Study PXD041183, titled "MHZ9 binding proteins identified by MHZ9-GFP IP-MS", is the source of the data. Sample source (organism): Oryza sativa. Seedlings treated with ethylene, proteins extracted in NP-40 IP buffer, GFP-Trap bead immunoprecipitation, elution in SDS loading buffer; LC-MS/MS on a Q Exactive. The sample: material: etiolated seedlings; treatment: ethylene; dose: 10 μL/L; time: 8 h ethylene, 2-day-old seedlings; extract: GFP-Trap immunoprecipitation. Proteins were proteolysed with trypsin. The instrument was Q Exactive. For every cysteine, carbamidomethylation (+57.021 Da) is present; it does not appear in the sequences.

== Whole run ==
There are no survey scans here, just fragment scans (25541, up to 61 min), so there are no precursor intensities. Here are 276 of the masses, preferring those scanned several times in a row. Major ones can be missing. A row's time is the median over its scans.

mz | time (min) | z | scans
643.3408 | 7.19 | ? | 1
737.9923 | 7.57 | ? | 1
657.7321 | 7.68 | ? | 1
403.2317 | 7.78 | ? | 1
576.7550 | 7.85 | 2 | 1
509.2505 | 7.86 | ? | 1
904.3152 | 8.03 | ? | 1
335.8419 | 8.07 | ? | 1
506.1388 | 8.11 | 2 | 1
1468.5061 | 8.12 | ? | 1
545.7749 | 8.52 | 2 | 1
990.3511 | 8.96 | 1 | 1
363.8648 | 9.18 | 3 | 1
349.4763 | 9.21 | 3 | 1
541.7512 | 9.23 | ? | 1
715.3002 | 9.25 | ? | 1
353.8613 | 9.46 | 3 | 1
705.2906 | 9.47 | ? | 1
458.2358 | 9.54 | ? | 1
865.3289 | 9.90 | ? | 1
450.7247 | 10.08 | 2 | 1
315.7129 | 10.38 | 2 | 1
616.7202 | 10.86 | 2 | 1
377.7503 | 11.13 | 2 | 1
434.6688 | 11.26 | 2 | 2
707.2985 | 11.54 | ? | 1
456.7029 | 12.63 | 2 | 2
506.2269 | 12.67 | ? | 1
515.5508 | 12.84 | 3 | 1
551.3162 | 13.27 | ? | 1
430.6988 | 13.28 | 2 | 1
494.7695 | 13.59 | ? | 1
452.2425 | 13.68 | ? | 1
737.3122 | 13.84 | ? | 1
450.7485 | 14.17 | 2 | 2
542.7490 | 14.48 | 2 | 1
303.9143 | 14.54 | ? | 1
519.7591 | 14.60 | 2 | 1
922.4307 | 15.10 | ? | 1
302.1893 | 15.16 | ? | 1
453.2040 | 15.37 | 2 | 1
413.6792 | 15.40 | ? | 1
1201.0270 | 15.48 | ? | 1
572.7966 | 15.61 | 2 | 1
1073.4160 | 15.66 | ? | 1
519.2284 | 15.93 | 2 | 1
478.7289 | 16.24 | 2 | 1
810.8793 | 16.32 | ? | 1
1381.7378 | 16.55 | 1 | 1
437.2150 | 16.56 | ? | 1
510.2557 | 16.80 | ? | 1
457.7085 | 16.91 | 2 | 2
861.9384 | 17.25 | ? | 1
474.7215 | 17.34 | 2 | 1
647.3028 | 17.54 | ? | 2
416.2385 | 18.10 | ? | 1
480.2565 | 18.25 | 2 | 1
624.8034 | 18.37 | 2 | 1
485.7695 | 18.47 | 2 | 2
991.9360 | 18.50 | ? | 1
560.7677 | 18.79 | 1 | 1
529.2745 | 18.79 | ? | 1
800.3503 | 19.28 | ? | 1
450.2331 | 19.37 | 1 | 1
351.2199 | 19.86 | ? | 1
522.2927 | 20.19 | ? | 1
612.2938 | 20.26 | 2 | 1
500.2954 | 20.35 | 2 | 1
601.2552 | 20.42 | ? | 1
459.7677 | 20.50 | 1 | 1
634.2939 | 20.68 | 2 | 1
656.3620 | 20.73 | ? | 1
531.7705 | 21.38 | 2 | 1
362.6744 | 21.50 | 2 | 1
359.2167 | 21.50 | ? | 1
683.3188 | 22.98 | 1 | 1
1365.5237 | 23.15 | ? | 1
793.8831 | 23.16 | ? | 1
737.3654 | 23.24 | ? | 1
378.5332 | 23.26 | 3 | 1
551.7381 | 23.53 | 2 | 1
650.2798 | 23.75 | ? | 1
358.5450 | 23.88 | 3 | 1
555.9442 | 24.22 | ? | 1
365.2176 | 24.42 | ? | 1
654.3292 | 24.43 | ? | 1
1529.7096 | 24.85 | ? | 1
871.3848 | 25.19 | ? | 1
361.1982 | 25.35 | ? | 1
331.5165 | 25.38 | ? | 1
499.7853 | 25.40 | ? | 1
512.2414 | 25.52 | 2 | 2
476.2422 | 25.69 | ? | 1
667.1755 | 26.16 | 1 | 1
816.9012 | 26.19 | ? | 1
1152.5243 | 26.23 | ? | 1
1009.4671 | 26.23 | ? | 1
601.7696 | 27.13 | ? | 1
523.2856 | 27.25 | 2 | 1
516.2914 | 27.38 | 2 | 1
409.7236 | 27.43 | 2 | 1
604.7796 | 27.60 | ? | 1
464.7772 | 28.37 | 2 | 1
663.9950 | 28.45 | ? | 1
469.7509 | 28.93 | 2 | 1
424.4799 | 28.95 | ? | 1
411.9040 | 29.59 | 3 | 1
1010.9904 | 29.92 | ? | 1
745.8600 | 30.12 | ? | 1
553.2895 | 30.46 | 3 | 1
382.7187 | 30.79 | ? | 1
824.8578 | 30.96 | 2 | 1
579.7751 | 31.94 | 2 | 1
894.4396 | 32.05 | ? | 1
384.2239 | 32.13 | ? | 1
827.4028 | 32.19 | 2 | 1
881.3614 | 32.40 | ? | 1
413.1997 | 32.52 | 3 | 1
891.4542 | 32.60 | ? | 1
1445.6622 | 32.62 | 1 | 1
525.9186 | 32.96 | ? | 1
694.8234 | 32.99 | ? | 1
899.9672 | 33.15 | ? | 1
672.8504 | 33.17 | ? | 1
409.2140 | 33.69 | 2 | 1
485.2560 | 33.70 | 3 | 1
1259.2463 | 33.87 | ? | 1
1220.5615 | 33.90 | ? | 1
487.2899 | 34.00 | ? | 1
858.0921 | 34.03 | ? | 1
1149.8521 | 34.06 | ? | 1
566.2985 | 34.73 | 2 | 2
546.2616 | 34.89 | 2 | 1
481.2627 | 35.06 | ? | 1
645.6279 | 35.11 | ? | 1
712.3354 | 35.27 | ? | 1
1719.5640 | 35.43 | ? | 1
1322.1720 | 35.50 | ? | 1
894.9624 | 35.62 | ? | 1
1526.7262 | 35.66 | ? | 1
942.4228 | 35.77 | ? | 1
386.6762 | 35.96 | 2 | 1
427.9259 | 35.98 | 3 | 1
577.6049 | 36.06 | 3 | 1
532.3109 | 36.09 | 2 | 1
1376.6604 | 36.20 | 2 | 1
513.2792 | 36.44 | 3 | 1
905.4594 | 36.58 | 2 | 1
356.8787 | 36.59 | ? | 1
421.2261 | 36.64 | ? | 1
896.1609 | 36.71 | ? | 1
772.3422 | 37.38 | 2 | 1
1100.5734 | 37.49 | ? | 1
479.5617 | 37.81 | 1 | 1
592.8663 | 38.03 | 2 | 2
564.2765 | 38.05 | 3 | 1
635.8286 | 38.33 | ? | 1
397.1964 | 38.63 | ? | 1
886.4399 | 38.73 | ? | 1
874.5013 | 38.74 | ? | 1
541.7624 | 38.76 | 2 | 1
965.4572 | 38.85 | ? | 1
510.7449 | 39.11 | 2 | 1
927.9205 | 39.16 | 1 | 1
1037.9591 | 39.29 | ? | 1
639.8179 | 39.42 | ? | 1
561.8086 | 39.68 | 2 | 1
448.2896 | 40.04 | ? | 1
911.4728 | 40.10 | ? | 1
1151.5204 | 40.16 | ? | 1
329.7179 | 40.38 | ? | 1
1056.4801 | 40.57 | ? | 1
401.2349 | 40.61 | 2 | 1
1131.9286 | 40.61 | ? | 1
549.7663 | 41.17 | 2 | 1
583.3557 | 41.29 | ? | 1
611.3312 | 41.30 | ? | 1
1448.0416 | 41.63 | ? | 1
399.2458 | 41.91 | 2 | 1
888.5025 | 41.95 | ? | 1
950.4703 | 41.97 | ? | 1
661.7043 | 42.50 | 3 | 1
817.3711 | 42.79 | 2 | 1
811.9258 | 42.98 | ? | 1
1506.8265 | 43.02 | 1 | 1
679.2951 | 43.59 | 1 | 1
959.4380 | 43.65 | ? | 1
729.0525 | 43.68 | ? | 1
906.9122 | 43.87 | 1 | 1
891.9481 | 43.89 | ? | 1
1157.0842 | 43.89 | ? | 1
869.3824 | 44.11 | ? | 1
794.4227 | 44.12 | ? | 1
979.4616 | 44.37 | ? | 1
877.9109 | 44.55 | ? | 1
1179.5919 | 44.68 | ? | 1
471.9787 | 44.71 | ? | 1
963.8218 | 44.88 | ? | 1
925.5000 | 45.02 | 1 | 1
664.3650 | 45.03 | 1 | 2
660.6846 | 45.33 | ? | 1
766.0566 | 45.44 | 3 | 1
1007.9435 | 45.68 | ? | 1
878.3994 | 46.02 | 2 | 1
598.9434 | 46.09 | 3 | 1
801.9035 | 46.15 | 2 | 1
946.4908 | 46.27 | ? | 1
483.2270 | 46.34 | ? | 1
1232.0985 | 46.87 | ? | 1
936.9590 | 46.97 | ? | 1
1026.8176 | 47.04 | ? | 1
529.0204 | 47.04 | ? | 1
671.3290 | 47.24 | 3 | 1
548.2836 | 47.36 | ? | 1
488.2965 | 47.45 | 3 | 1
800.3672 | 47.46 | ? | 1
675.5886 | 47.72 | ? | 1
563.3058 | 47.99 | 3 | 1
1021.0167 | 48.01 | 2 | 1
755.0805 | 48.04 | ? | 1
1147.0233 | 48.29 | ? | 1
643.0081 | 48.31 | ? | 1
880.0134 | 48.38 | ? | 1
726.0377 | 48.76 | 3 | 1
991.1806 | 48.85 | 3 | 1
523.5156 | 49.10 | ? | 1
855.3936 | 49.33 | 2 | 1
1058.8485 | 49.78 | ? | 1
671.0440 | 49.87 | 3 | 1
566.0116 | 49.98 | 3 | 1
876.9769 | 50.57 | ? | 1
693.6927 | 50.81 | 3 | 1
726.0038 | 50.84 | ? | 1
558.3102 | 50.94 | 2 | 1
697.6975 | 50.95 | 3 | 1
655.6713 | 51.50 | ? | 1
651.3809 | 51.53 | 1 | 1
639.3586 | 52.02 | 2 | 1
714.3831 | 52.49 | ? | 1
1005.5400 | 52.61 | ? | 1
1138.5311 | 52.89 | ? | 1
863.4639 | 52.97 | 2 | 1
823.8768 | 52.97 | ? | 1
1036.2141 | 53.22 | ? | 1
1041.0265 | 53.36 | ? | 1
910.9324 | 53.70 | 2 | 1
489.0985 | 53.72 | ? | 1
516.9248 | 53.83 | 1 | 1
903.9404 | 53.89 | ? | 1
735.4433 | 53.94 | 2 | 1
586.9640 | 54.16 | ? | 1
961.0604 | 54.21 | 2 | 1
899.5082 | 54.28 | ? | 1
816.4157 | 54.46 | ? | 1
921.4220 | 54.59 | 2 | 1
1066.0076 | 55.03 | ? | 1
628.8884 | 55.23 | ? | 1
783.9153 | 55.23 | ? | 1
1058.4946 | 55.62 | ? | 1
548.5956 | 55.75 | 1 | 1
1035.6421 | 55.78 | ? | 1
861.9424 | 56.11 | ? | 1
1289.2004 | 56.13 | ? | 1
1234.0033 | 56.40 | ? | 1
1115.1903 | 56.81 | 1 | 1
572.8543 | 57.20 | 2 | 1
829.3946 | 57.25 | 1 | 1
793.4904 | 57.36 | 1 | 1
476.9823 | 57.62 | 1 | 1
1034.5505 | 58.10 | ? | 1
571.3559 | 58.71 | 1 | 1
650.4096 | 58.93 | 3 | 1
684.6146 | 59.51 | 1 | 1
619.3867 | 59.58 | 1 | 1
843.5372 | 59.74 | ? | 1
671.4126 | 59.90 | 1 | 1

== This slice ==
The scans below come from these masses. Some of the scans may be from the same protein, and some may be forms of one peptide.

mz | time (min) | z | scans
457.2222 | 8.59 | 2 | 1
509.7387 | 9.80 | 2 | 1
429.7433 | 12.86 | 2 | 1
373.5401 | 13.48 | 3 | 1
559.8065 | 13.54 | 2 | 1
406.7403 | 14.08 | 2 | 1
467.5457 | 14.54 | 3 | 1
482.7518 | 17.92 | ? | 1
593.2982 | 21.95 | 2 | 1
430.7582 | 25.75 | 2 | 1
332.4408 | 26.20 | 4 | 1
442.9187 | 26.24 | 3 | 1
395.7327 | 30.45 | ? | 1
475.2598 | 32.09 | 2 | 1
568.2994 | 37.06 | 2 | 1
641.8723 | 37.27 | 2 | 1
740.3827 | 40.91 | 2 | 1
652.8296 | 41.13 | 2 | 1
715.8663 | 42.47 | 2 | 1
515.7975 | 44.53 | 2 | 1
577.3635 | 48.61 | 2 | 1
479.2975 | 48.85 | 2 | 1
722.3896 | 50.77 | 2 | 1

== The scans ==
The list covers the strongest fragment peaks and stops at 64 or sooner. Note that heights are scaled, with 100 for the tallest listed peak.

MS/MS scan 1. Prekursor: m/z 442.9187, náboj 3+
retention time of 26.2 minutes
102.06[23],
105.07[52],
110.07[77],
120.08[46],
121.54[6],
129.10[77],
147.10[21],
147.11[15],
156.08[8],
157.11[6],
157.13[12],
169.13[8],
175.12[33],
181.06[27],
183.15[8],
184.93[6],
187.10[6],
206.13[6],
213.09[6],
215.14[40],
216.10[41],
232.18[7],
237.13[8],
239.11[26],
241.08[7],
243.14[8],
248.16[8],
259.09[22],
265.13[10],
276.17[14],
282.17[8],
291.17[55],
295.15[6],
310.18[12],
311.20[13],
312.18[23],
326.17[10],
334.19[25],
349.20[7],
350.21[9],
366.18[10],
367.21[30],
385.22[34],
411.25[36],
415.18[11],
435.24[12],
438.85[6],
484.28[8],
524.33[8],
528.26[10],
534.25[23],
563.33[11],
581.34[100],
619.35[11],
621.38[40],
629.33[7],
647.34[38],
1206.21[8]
What each peak is: 147.11: y1 +K, 248.16: y2 +T, 385.22: y3 +H, 484.28: y4 +V, 581.34: y5 +P, 291.17: y5(2+), 276.17: b2 +FK, 534.25: b4 +EE, 647.34: b5 +I, 129.10: y1-H2O, 367.21: y3-H2O, 563.33: y5-H2O, 282.17: y5-H2O(2+), 629.33: b5-H2O, 334.19: internal-PVH, 102.06: E immonium, 110.07: H immonium, 120.08: F immonium
Plausible peptides:
- FKEEIVPVHTK - 0.99
Protein: acetyl-CoA C-acyltransferase (OsI_33888, B8BH96)

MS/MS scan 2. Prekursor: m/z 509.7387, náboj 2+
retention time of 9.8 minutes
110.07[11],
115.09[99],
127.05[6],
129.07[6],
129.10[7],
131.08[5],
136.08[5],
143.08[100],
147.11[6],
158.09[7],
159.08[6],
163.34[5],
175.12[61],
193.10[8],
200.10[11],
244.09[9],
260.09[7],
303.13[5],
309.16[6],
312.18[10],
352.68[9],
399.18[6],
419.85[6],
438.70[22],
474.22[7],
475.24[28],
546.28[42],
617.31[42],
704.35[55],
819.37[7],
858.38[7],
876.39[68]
What each peak is: 175.12: y1 +R, 312.18: y2 +H, 475.24: y3 +Y, 546.28: y4 +A, 617.31: y5 +A, 309.16: y5(2+), 704.35: y6 +S, 352.68: y6(2+), 819.37: y7 +D, 876.39: y8 +G, 438.70: y8(2+), 474.22: y9(2+) +A, 143.08: b2 +AA, 200.10: b3 +G, 158.09: y1-NH3, 115.09: a2, 129.07: internal-AG, 131.08: internal-SA-CO, 159.08: internal-SA, 244.09: internal-AGD, 260.09: internal-GDS, 110.07: H immonium, 136.08: Y immonium
Plausible peptides:
- AAGDSAAYHR - 0.99
Protein: acetyl-CoA C-acyltransferase (OsI_33888, B8BH96)

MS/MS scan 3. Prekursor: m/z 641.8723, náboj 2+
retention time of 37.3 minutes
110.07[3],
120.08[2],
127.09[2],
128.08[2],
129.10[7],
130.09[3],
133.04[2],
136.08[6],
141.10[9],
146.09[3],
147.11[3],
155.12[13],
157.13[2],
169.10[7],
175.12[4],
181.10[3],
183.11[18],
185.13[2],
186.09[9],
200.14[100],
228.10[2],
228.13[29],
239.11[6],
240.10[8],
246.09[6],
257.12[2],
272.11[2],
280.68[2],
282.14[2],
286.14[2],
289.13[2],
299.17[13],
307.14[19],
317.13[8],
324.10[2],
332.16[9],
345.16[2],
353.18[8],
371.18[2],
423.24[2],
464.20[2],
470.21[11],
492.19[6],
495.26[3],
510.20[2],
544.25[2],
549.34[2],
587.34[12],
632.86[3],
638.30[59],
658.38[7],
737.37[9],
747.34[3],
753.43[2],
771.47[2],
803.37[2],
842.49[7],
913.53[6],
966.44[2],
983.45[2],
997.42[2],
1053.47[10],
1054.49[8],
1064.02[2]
What each peak is: 147.11: y1 +K, 587.34: y5, 658.38: y6 +A, 771.47: y7 +I, 842.49: y8 +A, 913.53: y9 +A, 257.12: b2 +QQ, 129.10: y1-H2O, 130.09: y1-NH3, 239.11: b2-H2O, 240.10: b2-NH3, 353.18: b3-NH3, 423.24: b4-H2O, 495.26: b5-NH3, 632.86: prec-H2O(2+)
Plausible peptides:
- QQLAAIAPTLEK - 0.90
Protein: Os06g0308300 protein (Os06g0308300, Q5Z4M1)

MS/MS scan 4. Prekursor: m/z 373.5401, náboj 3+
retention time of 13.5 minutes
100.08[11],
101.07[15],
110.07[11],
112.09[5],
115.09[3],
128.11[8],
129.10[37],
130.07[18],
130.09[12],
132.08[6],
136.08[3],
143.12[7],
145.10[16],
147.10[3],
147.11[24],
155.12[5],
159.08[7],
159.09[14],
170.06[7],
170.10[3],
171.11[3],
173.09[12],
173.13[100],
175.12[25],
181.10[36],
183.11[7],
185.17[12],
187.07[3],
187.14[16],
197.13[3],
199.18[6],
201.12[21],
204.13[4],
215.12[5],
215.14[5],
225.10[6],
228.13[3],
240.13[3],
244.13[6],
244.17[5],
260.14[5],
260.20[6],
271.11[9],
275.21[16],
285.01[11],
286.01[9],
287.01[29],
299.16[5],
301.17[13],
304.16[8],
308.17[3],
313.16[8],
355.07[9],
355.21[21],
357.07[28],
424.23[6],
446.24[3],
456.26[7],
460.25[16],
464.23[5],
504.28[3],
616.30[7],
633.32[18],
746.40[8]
What each peak is: 147.11: y1 +K, 275.21: y2 +K, 260.14: y4(2+) +ED, 633.32: y5 +N, 746.40: y6 +L, 424.23: y7(2+) +T, 201.12: b2 +TV, 129.10: y1-H2O, 130.09: y1-NH3, 616.30: y5-NH3, 183.11: b2-H2O, 173.13: a2, 244.17: a3
Plausible peptides:
- TVATLNEDKK - 0.99
Protein: Os06g0308300 protein (Os06g0308300, Q5Z4M1)

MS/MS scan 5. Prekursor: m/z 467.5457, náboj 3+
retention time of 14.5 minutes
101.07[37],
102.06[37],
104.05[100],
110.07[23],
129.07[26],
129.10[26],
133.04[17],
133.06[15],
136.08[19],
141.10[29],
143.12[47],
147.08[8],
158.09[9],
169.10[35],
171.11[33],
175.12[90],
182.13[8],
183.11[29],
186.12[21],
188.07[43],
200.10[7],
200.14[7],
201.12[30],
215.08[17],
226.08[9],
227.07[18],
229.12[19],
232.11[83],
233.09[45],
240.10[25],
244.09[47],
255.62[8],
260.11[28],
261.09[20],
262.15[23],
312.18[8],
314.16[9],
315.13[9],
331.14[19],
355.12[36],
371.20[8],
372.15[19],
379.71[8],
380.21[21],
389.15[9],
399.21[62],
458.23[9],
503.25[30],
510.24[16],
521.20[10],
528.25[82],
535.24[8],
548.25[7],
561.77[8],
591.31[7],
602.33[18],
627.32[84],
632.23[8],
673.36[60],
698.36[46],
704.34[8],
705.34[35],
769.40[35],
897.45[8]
What each peak is: 175.12: y1 +R, 312.18: y2 +H, 399.21: y3 +S, 528.25: y4 +E, 627.32: y5 +V, 314.16: y5(2+), 698.36: y6 +A, 769.40: y7 +A, 897.45: y8 +Q, 261.09: b2 +ME, 389.15: b3 +Q, 632.23: b5 +DQ, 158.09: y1-NH3, 510.24: y4-H2O, 255.62: y4-H2O(2+), 561.77: y10-H2O(2+), 233.09: a2, 315.13: internal-DQA, 372.15: internal-QDQ, 101.07: Q immonium, 102.06: E immonium, 104.05: M immonium, 110.07: H immonium
Plausible peptides:
- MEQDQAAVESHR - 0.99
Protein: acetyl-CoA C-acyltransferase (OsI_33888, B8BH96)

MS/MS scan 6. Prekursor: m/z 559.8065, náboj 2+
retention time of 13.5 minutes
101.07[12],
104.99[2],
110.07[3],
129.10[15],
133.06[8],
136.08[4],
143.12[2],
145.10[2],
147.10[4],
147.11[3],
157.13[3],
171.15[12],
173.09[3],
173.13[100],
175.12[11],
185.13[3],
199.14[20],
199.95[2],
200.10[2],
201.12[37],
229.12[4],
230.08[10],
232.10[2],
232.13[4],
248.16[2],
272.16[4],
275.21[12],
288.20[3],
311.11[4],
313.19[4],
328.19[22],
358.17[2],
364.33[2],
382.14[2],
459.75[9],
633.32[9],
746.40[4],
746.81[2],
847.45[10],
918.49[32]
The same neutral mass as scan 4, at another charge and at about the same time. Recurring here: that scan's b2, y1, y2, y5 and y6.
What each peak is: 147.11: y1 +K, 275.21: y2 +K, 633.32: y5 +NED, 746.40: y6 +L, 847.45: y7 +T, 918.49: y8 +A, 459.75: y8(2+), 201.12: b2 +TV, 272.16: b3 +A, 129.10: y1-H2O, 173.13: a2, 145.10: internal-AT-CO, 173.09: internal-AT
Plausible peptides:
- TVATLNEDKK - 0.99
Protein: Os06g0308300 protein (Os06g0308300, Q5Z4M1)

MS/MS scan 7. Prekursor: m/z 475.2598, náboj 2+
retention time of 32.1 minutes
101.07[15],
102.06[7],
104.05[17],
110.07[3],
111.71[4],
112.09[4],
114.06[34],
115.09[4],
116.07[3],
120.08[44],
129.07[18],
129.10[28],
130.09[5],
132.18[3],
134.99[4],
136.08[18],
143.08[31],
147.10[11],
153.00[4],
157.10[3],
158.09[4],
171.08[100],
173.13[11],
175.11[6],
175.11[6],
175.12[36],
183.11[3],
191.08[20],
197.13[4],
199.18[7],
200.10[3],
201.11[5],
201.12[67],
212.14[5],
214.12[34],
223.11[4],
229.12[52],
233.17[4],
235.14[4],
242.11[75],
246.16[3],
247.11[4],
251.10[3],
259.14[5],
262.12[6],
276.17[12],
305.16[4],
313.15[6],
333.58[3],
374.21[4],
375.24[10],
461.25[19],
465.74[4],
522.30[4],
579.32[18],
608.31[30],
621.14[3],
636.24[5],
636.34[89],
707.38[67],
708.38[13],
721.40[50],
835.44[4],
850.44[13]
What each peak is: 175.12: y1 +R, 246.16: y2 +A, 374.21: y3 +Q, 461.25: y4 +S, 608.31: y5 +F, 721.40: y6 +L, 850.44: y7 +E, 229.12: b2 +VE, 158.09: y1-NH3, 201.12: a2, 101.07: Q immonium, 102.06: E immonium, 112.09: R-NH3 immonium, 120.08: F immonium
Plausible peptides:
- VELFSQAR - 0.99
Protein: acetyl-CoA C-acyltransferase (OsI_33888, B8BH96)

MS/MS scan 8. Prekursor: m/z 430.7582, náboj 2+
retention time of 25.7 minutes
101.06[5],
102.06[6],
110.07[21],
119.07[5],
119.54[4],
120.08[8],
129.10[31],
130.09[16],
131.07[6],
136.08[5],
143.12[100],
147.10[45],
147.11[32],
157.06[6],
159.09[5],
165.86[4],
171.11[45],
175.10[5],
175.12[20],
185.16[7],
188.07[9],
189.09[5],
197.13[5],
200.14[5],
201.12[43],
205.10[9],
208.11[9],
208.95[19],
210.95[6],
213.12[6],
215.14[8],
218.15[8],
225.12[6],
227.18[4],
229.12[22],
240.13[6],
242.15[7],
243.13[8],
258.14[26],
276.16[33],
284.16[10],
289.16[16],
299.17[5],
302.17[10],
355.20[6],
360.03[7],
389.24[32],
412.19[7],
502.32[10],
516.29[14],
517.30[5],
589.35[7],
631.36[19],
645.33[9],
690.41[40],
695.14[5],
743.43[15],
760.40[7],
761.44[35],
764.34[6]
What each peak is: 147.11: y1 +K, 276.16: y2 +E, 389.24: y3 +L, 502.32: y4 +I, 589.35: y5 +S, 690.41: y6 +T, 761.44: y7 +A, 171.11: b2 +VA, 129.10: y1-H2O, 130.09: y1-NH3, 258.14: y2-H2O, 743.43: y7-H2O, 143.12: a2, 189.09: internal-TS, 201.12: internal-SI, 215.14: internal-LE-CO, 225.12: internal-LE-H2O, 227.18: internal-IL, 243.13: internal-LE, 284.16: internal-TSI-H2O, 302.17: internal-TSI, 102.06: E immonium
Plausible peptides:
- VATSILEK - 0.99
Protein: Calnexin (OsJ_14665, A3ATH4)

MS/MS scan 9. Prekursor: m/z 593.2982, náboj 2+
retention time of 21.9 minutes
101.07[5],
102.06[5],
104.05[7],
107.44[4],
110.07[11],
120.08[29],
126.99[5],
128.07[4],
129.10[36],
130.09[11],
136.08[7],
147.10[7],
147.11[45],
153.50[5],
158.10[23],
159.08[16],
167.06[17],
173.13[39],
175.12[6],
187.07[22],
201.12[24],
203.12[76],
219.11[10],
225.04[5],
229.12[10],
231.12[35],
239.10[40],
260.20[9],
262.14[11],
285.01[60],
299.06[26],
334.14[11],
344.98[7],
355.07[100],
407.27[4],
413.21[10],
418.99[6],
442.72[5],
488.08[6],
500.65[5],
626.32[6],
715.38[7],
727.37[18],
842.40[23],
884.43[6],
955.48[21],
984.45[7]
What each peak is: 147.11: y1 +K, 413.21: y3 +HE, 626.32: y6 +AAA, 727.37: y7 +T, 842.40: y8 +D, 955.48: y9 +I, 231.12: b2 +MV, 129.10: y1-H2O, 130.09: y1-NH3, 203.12: a2, 102.06: E immonium, 104.05: M immonium, 110.07: H immonium
Plausible peptides:
- MVIDTAAAHEK - 0.99
Protein: Os06g0308300 protein (Os06g0308300, Q5Z4M1)

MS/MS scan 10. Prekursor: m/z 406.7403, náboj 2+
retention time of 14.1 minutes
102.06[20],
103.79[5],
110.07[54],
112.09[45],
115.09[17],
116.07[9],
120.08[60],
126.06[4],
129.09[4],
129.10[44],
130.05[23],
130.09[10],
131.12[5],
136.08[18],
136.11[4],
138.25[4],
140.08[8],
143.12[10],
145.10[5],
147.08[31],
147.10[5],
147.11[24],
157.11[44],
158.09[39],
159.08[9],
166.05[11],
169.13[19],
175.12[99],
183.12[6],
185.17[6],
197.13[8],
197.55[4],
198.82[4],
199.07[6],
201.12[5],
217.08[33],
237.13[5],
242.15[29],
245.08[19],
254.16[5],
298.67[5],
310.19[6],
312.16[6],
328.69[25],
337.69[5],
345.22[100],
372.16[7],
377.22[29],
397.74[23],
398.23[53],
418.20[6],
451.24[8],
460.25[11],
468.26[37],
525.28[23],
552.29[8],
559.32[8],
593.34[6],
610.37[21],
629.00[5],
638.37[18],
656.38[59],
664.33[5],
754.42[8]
What each peak is: 175.12: y1 +R, 345.22: y3 +GL, 460.25: y4 +D, 559.32: y5 +V, 656.38: y6 +P, 328.69: y6(2+), 254.16: b2 +RP, 468.26: b4 +VD, 525.28: b5 +G, 638.37: b6 +L, 157.11: y1-H2O, 158.09: y1-NH3, 237.13: b2-NH3, 451.24: b4-NH3, 610.37: a6, 397.74: prec-H2O(2+), 398.23: prec-NH3(2+), 169.13: internal-PV-CO, 197.13: internal-PV, 312.16: internal-PVD, 112.09: R-NH3 immonium
Plausible peptides:
- RPVDGLR - 0.99
Protein: soluble epoxide hydrolase (Os05g0273800, B9FJU6)

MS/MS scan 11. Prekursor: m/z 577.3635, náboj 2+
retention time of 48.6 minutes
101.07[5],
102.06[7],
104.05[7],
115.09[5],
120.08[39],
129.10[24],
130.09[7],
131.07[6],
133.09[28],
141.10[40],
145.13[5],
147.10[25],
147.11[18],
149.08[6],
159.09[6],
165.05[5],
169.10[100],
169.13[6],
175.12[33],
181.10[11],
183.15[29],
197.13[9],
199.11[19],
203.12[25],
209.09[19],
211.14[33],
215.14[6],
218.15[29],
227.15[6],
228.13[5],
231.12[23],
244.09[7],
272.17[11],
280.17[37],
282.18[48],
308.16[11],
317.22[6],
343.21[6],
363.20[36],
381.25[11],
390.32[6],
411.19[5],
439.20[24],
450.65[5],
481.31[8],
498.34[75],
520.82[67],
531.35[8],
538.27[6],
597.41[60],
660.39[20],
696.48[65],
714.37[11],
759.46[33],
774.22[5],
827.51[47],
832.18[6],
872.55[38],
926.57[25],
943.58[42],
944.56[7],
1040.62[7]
What each peak is: 147.11: y1 +K, 218.15: y2 +A, 317.22: y3 +V, 531.35: y5 +TL, 660.39: y6 +E, 759.46: y7 +V, 872.55: y8 +L, 943.58: y9 +A, 520.82: y10(2+) +P, 211.14: b2 +IP, 282.18: b3 +A, 129.10: y1-H2O, 130.09: y1-NH3, 183.15: a2, 381.25: internal-PALV, 102.06: E immonium
Plausible peptides:
- IPALVETLVAK - 0.99
Protein: Os06g0308300 protein (Os06g0308300, Q5Z4M1)

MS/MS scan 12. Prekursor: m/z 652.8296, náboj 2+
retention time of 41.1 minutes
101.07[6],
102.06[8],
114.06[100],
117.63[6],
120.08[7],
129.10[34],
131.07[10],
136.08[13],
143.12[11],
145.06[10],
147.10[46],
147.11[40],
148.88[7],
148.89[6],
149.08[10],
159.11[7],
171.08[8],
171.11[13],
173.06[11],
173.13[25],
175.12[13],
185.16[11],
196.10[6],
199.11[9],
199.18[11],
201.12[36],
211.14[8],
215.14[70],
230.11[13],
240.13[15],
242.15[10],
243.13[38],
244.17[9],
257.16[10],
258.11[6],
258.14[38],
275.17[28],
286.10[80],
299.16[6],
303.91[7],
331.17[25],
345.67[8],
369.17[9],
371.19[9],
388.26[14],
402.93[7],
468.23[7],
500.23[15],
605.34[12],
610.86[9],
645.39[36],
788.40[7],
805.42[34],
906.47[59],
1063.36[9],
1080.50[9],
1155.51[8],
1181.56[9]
What each peak is: 147.11: y1 +K, 275.17: y2 +Q, 388.26: y3 +L, 645.39: y6 +GSL, 805.42: y7 +C, 906.47: y8 +T, 114.06: b1 +[Acetyl]-A, 171.08: b2 +G, 286.10: b3 +D, 500.23: b5 +IT, 129.10: y1-H2O, 257.16: y2-H2O, 258.14: y2-NH3, 788.40: y7-NH3, 258.11: a3, 145.06: internal-GS, 173.06: internal-GD, 173.13: internal-SL-CO, 201.12: internal-SL, 215.14: internal-IT, 242.15: internal-LQ, 101.07: Q immonium
Plausible peptides:
- [Acetyl]-AGDITCGSLLQK - 0.99
Protein: Os06g0308300 protein (Os06g0308300, Q5Z4M1)

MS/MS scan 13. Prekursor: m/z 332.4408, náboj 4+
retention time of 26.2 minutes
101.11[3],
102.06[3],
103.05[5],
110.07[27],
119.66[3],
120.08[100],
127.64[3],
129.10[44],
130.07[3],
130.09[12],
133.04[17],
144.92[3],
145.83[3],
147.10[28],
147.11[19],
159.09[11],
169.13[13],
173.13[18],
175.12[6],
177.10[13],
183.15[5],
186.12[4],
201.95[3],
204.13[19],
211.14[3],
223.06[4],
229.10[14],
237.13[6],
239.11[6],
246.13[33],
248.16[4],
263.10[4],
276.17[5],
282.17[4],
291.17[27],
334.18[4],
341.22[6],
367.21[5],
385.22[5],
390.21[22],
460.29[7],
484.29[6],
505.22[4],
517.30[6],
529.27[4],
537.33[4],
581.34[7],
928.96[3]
Same neutral mass as scan 1, in a different charge state and at about the same time. The peaks in common include that scan's b2, y1, y2, y3, y4, y5 and y5(2+).
What each peak is: 147.11: y1 +K, 248.16: y2 +T, 385.22: y3 +H, 484.29: y4 +V, 581.34: y5 +P, 291.17: y5(2+), 276.17: b2 +FK, 129.10: y1-H2O, 130.09: y1-NH3, 367.21: y3-H2O, 282.17: y5-H2O(2+), 334.18: internal-PVH, 101.11: K immonium, 102.06: E immonium, 110.07: H immonium, 120.08: F immonium
Plausible peptides:
- FKEEIVPVHTK - 0.99
Protein: acetyl-CoA C-acyltransferase (OsI_33888, B8BH96)

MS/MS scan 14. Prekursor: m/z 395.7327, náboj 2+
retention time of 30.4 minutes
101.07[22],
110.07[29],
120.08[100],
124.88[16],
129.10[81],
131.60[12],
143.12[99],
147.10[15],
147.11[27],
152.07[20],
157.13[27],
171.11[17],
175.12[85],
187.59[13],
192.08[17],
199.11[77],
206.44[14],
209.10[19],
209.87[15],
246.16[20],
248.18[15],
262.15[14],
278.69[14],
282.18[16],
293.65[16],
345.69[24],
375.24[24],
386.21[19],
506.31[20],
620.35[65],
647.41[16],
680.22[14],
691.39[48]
What each peak is: 175.12: y1 +R, 246.16: y2 +A, 506.31: y4 +FL, 620.35: y5 +N, 691.39: y6 +A, 171.11: b2 +VA, 143.12: a2, 120.08: F immonium
Plausible peptides:
- VANFLAR - 0.98
Protein: UTP--glucose-1-phosphate uridylyltransferase (Os09g0553200, A0A8J8Y9S8)

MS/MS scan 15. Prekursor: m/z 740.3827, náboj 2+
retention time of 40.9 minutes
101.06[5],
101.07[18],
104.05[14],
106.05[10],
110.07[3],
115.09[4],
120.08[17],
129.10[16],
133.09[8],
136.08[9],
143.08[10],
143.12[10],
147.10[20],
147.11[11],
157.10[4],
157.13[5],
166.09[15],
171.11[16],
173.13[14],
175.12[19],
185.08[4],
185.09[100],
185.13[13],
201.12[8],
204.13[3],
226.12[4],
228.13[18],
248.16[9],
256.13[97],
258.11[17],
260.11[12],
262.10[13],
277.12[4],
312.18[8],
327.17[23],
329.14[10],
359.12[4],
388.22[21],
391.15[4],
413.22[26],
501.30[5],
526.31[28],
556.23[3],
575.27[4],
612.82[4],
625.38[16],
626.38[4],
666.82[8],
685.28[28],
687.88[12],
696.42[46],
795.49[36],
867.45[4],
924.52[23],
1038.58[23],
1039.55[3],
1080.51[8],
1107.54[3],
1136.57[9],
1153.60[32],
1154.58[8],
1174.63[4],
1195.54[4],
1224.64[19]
What each peak is: 175.12: y1 +R, 312.18: y2 +H, 413.22: y3 +T, 526.31: y4 +I, 625.38: y5 +V, 696.42: y6 +A, 795.49: y7 +V, 924.52: y8 +E, 1038.58: y9 +N, 1153.60: y10 +D, 1224.64: y11 +A, 612.82: y11(2+), 185.09: b2 +[Acetyl]-AA, 256.13: b3 +A, 327.17: b4 +A, 556.23: b6 +DN, 685.28: b7 +E, 1136.57: y10-NH3, 157.10: a2, 228.13: a3, 115.09: internal-AA-CO, 143.08: internal-AA, 143.12: internal-VA-CO, 171.11: internal-VA, 258.11: internal-AAD, 329.14: internal-AAAD, 359.12: internal-DNE, 110.07: H immonium
Plausible peptides:
- [Acetyl]-AAAADNEVAVITHR - 0.99
Protein: soluble epoxide hydrolase (Os05g0273800, B9FJU6)

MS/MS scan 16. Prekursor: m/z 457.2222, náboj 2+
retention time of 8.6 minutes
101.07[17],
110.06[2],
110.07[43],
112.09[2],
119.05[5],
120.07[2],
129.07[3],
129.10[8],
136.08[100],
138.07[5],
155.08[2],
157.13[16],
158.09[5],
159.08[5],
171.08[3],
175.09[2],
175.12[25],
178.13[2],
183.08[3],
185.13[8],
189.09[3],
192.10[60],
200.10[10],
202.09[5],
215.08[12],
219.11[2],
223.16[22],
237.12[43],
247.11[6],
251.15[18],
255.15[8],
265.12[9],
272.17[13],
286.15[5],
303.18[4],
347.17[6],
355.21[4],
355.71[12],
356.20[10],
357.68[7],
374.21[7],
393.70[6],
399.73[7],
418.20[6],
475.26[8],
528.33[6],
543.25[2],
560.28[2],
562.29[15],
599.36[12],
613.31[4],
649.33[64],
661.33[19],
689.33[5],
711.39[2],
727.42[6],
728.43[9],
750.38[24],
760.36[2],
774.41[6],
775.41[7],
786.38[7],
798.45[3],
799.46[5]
What each peak is: 175.12: y1 +R, 303.18: y2 +Q, 374.21: y3 +A, 475.26: y4 +T, 562.29: y5 +S, 649.33: y6 +S, 750.38: y7 +T, 265.12: b2 +YT, 158.09: y1-NH3, 286.15: y2-NH3, 356.20: y3-H2O, 247.11: b2-H2O, 237.12: a2, 171.08: internal-TS-H2O, 189.09: internal-TS, 200.10: internal-AQ, 101.07: Q immonium, 112.09: R-NH3 immonium, 136.08: Y immonium
Plausible peptides:
- YTSSTAQR - 0.99
Protein: COP9 signalosome complex subunit 3 (Os08g0119000, B9FYT1)

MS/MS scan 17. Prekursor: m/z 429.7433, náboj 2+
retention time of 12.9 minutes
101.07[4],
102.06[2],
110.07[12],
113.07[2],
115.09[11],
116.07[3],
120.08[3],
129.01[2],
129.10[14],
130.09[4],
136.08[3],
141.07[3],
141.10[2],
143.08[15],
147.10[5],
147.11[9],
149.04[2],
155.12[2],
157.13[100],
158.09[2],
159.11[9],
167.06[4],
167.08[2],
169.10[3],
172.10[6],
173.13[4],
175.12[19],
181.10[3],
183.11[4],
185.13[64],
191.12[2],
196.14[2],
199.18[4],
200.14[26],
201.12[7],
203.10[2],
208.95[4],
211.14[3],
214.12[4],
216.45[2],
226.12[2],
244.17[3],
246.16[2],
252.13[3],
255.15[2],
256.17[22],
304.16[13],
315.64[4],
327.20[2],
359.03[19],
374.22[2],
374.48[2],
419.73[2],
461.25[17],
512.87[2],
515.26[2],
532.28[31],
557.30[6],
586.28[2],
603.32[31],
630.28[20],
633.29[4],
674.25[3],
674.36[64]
What each peak is: 175.12: y1 +R, 246.16: y2 +A, 374.22: y3 +Q, 461.25: y4 +S, 532.28: y5 +A, 603.32: y6 +A, 674.36: y7 +A, 185.13: b2 +AL, 256.17: b3 +A, 327.20: b4 +A, 158.09: y1-NH3, 515.26: y5-NH3, 157.13: a2, 115.09: internal-AA-CO, 143.08: internal-AA, 214.12: internal-AAA, 101.07: Q immonium
Plausible peptides:
- ALAAASQAR - 0.99
Protein: AUGMIN subunit 1 (OSJNBa0087F21.1, Q6Z3N7)

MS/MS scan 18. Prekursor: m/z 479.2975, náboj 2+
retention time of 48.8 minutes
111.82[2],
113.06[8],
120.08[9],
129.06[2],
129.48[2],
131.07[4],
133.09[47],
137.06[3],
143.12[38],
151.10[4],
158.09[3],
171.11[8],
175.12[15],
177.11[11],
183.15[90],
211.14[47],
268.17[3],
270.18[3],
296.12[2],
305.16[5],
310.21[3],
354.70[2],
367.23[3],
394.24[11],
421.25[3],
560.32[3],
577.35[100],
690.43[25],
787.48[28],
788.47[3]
What each peak is: 175.12: y1 +R, 421.25: y3 +VF, 577.35: y5 +VG, 690.43: y6 +I, 787.48: y7 +P, 394.24: y7(2+), 171.11: b2 +GL, 268.17: b3 +P, 158.09: y1-NH3, 305.16: y2-NH3, 560.32: y5-NH3, 143.12: a2, 183.15: internal-LP-CO, 211.14: internal-LP, 270.18: internal-IVG, 310.21: internal-PIV, 367.23: internal-PIVG, 120.08: F immonium
Plausible peptides:
- GLPIVGVFR - 0.99
Protein: acetyl-CoA C-acyltransferase (OsI_33888, B8BH96)

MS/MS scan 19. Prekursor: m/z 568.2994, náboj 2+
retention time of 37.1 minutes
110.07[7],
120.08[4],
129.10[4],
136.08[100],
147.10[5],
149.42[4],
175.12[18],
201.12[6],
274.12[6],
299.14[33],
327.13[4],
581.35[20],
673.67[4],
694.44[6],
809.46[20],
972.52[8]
What each peak is: 175.12: y1 +R, 581.35: y5, 694.44: y6 +L, 809.46: y7 +D, 972.52: y8 +Y, 327.13: b2 +YY, 299.14: a2, 110.07: H immonium, 136.08: Y immonium
Plausible peptides:
- YYDLGVLHR - 0.99
Protein: Isocitrate dehydrogenase [NADP] (Os01g0654500, A0A8J8XY43)

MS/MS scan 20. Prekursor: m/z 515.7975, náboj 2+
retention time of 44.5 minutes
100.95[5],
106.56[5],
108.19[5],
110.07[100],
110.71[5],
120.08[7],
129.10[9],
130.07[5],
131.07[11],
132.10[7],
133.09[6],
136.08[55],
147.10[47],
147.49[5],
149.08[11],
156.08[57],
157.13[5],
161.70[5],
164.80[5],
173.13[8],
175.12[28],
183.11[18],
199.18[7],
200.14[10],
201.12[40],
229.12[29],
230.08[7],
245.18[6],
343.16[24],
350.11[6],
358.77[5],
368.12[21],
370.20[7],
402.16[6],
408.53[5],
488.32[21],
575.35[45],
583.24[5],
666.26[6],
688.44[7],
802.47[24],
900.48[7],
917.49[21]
What each peak is: 175.12: y1 +R, 488.32: y4 +SLI, 575.35: y5 +S, 688.44: y6 +L, 802.47: y7 +N, 917.49: y8 +D, 229.12: b2 +LD, 343.16: b3 +N, 900.48: y8-NH3, 201.12: a2
Plausible peptides:
- LDNLSSLIR - 0.99
Protein: Os04g0679400 protein (Os04g0679400, A3AYP1)

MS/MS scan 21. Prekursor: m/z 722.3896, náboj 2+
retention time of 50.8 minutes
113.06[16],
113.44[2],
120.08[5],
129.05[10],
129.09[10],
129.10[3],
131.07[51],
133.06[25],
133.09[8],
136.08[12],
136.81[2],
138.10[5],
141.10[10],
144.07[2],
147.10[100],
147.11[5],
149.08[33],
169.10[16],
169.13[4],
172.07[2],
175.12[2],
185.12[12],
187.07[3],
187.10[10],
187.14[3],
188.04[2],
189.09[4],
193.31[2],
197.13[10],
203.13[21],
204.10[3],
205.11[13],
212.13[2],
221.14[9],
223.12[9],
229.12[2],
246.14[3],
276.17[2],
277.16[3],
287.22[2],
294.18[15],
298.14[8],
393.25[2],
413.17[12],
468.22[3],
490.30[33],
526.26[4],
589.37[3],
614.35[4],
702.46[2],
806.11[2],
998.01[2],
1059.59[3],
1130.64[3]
What each peak is: 147.11: y1 +K, 294.18: y2 +F, 393.25: y3 +V, 490.30: y4 +P, 589.37: y5 +V, 702.46: y6 +L, 1059.59: y9 +EDL, 1130.64: y10 +A, 614.35: y11(2+) +P, 129.10: y1-H2O, 276.17: y2-H2O, 189.09: a2, 120.08: F immonium
Plausible peptides:
- DTPAEDLLVPVFK - 0.99
Protein: acetyl-CoA C-acyltransferase (OsI_33888, B8BH96)

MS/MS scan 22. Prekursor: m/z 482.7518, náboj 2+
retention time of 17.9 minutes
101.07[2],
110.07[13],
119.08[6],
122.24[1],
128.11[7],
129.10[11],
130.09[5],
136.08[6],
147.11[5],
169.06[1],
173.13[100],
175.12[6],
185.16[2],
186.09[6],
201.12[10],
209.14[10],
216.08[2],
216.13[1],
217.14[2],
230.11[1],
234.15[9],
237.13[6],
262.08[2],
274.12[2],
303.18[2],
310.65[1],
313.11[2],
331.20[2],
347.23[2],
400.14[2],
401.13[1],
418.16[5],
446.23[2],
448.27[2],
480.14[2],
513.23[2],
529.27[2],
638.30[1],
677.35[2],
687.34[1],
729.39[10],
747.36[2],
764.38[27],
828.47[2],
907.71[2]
What each peak is: 147.11: y1 +K, 234.15: y2 +S, 347.23: y3 +L, 448.27: y4 +T, 677.35: y6 +ND, 764.38: y7 +S, 201.12: b2 +SI, 129.10: y1-H2O, 130.09: y1-NH3, 216.13: y2-H2O, 747.36: y7-NH3, 173.13: a2, 418.16: internal-SNDT
Plausible peptides:
- SISNDTLSK - 0.95
Protein: Os06g0308300 protein (Os06g0308300, Q5Z4M1)

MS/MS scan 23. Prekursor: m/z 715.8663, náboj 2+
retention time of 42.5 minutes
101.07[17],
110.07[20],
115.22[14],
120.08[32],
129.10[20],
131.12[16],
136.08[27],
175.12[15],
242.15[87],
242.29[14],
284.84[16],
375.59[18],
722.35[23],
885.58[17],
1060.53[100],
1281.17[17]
What each peak is: 175.12: y1 +R, 722.35: y6, 1060.53: y10, 242.15: b2 +IQ, 101.07: Q immonium, 120.08: F immonium
Plausible peptides:
- IQEPGAIEAEFAR - 0.85
Protein: soluble epoxide hydrolase (Os05g0273800, B9FJU6)

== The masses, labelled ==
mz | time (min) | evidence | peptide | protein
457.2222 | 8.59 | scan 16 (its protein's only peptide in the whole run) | YTSSTAQR | COP9 signalosome complex subunit 3 (B9FYT1) (rests on one peptide)
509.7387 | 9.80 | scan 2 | AAGDSAAYHR | acetyl-CoA C-acyltransferase (B8BH96)
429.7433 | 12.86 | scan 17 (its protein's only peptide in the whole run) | ALAAASQAR | AUGMIN subunit 1 (Q6Z3N7) (rests on one peptide)
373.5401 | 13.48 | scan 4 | TVATLNEDKK | Os06g0308300 protein (Q5Z4M1)
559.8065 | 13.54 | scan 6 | TVATLNEDKK | Os06g0308300 protein (Q5Z4M1)
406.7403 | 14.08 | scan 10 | RPVDGLR | soluble epoxide hydrolase (B9FJU6)
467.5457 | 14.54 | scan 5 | MEQDQAAVESHR | acetyl-CoA C-acyltransferase (B8BH96)
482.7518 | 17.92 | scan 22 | SISNDTLSK | Os06g0308300 protein (Q5Z4M1)
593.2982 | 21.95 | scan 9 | MVIDTAAAHEK | Os06g0308300 protein (Q5Z4M1)
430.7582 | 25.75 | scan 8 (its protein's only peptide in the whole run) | VATSILEK | Calnexin (A3ATH4) (rests on one peptide)
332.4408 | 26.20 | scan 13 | FKEEIVPVHTK | acetyl-CoA C-acyltransferase (B8BH96)
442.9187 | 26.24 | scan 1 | FKEEIVPVHTK | acetyl-CoA C-acyltransferase (B8BH96)
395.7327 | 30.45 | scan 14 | VANFLAR | UTP--glucose-1-phosphate uridylyltransferase (A0A8J8Y9S8)
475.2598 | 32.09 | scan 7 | VELFSQAR | acetyl-CoA C-acyltransferase (B8BH96)
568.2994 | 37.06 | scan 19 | YYDLGVLHR | Isocitrate dehydrogenase [NADP] (A0A8J8XY43)
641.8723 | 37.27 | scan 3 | QQLAAIAPTLEK | Os06g0308300 protein (Q5Z4M1)
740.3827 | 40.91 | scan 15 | [Acetyl]-AAAADNEVAVITHR | soluble epoxide hydrolase (B9FJU6)
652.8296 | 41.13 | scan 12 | [Acetyl]-AGDITCGSLLQK | Os06g0308300 protein (Q5Z4M1)
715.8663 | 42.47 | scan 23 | IQEPGAIEAEFAR | soluble epoxide hydrolase (B9FJU6)
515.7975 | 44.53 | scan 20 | LDNLSSLIR | Os04g0679400 protein (A3AYP1)
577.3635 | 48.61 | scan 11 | IPALVETLVAK | Os06g0308300 protein (Q5Z4M1)
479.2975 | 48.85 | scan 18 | GLPIVGVFR | acetyl-CoA C-acyltransferase (B8BH96)
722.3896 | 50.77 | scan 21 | DTPAEDLLVPVFK | acetyl-CoA C-acyltransferase (B8BH96)

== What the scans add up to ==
- Scans 1, 2, 5, 7, 13, 18 and 21: 6 peptides of acetyl-CoA C-acyltransferase (OsI_33888, B8BH96). These scans cover residues 34-43, 71-83, 182-189, 211-222, 233-243 and 312-320 of its 461 residues.
- Scans 3, 4, 6, 9, 11, 12 and 22: 6 peptides of Os06g0308300 protein (Os06g0308300, Q5Z4M1). These scans cover residues 2-13, 93-104, 215-223, 227-236, 329-339 and 425-435 of its 576 residues.
- Scans 10, 15 and 23: 3 peptides of soluble epoxide hydrolase (Os05g0273800, B9FJU6). These scans cover residues 2-15, 148-154 and 166-178 of its 331 residues.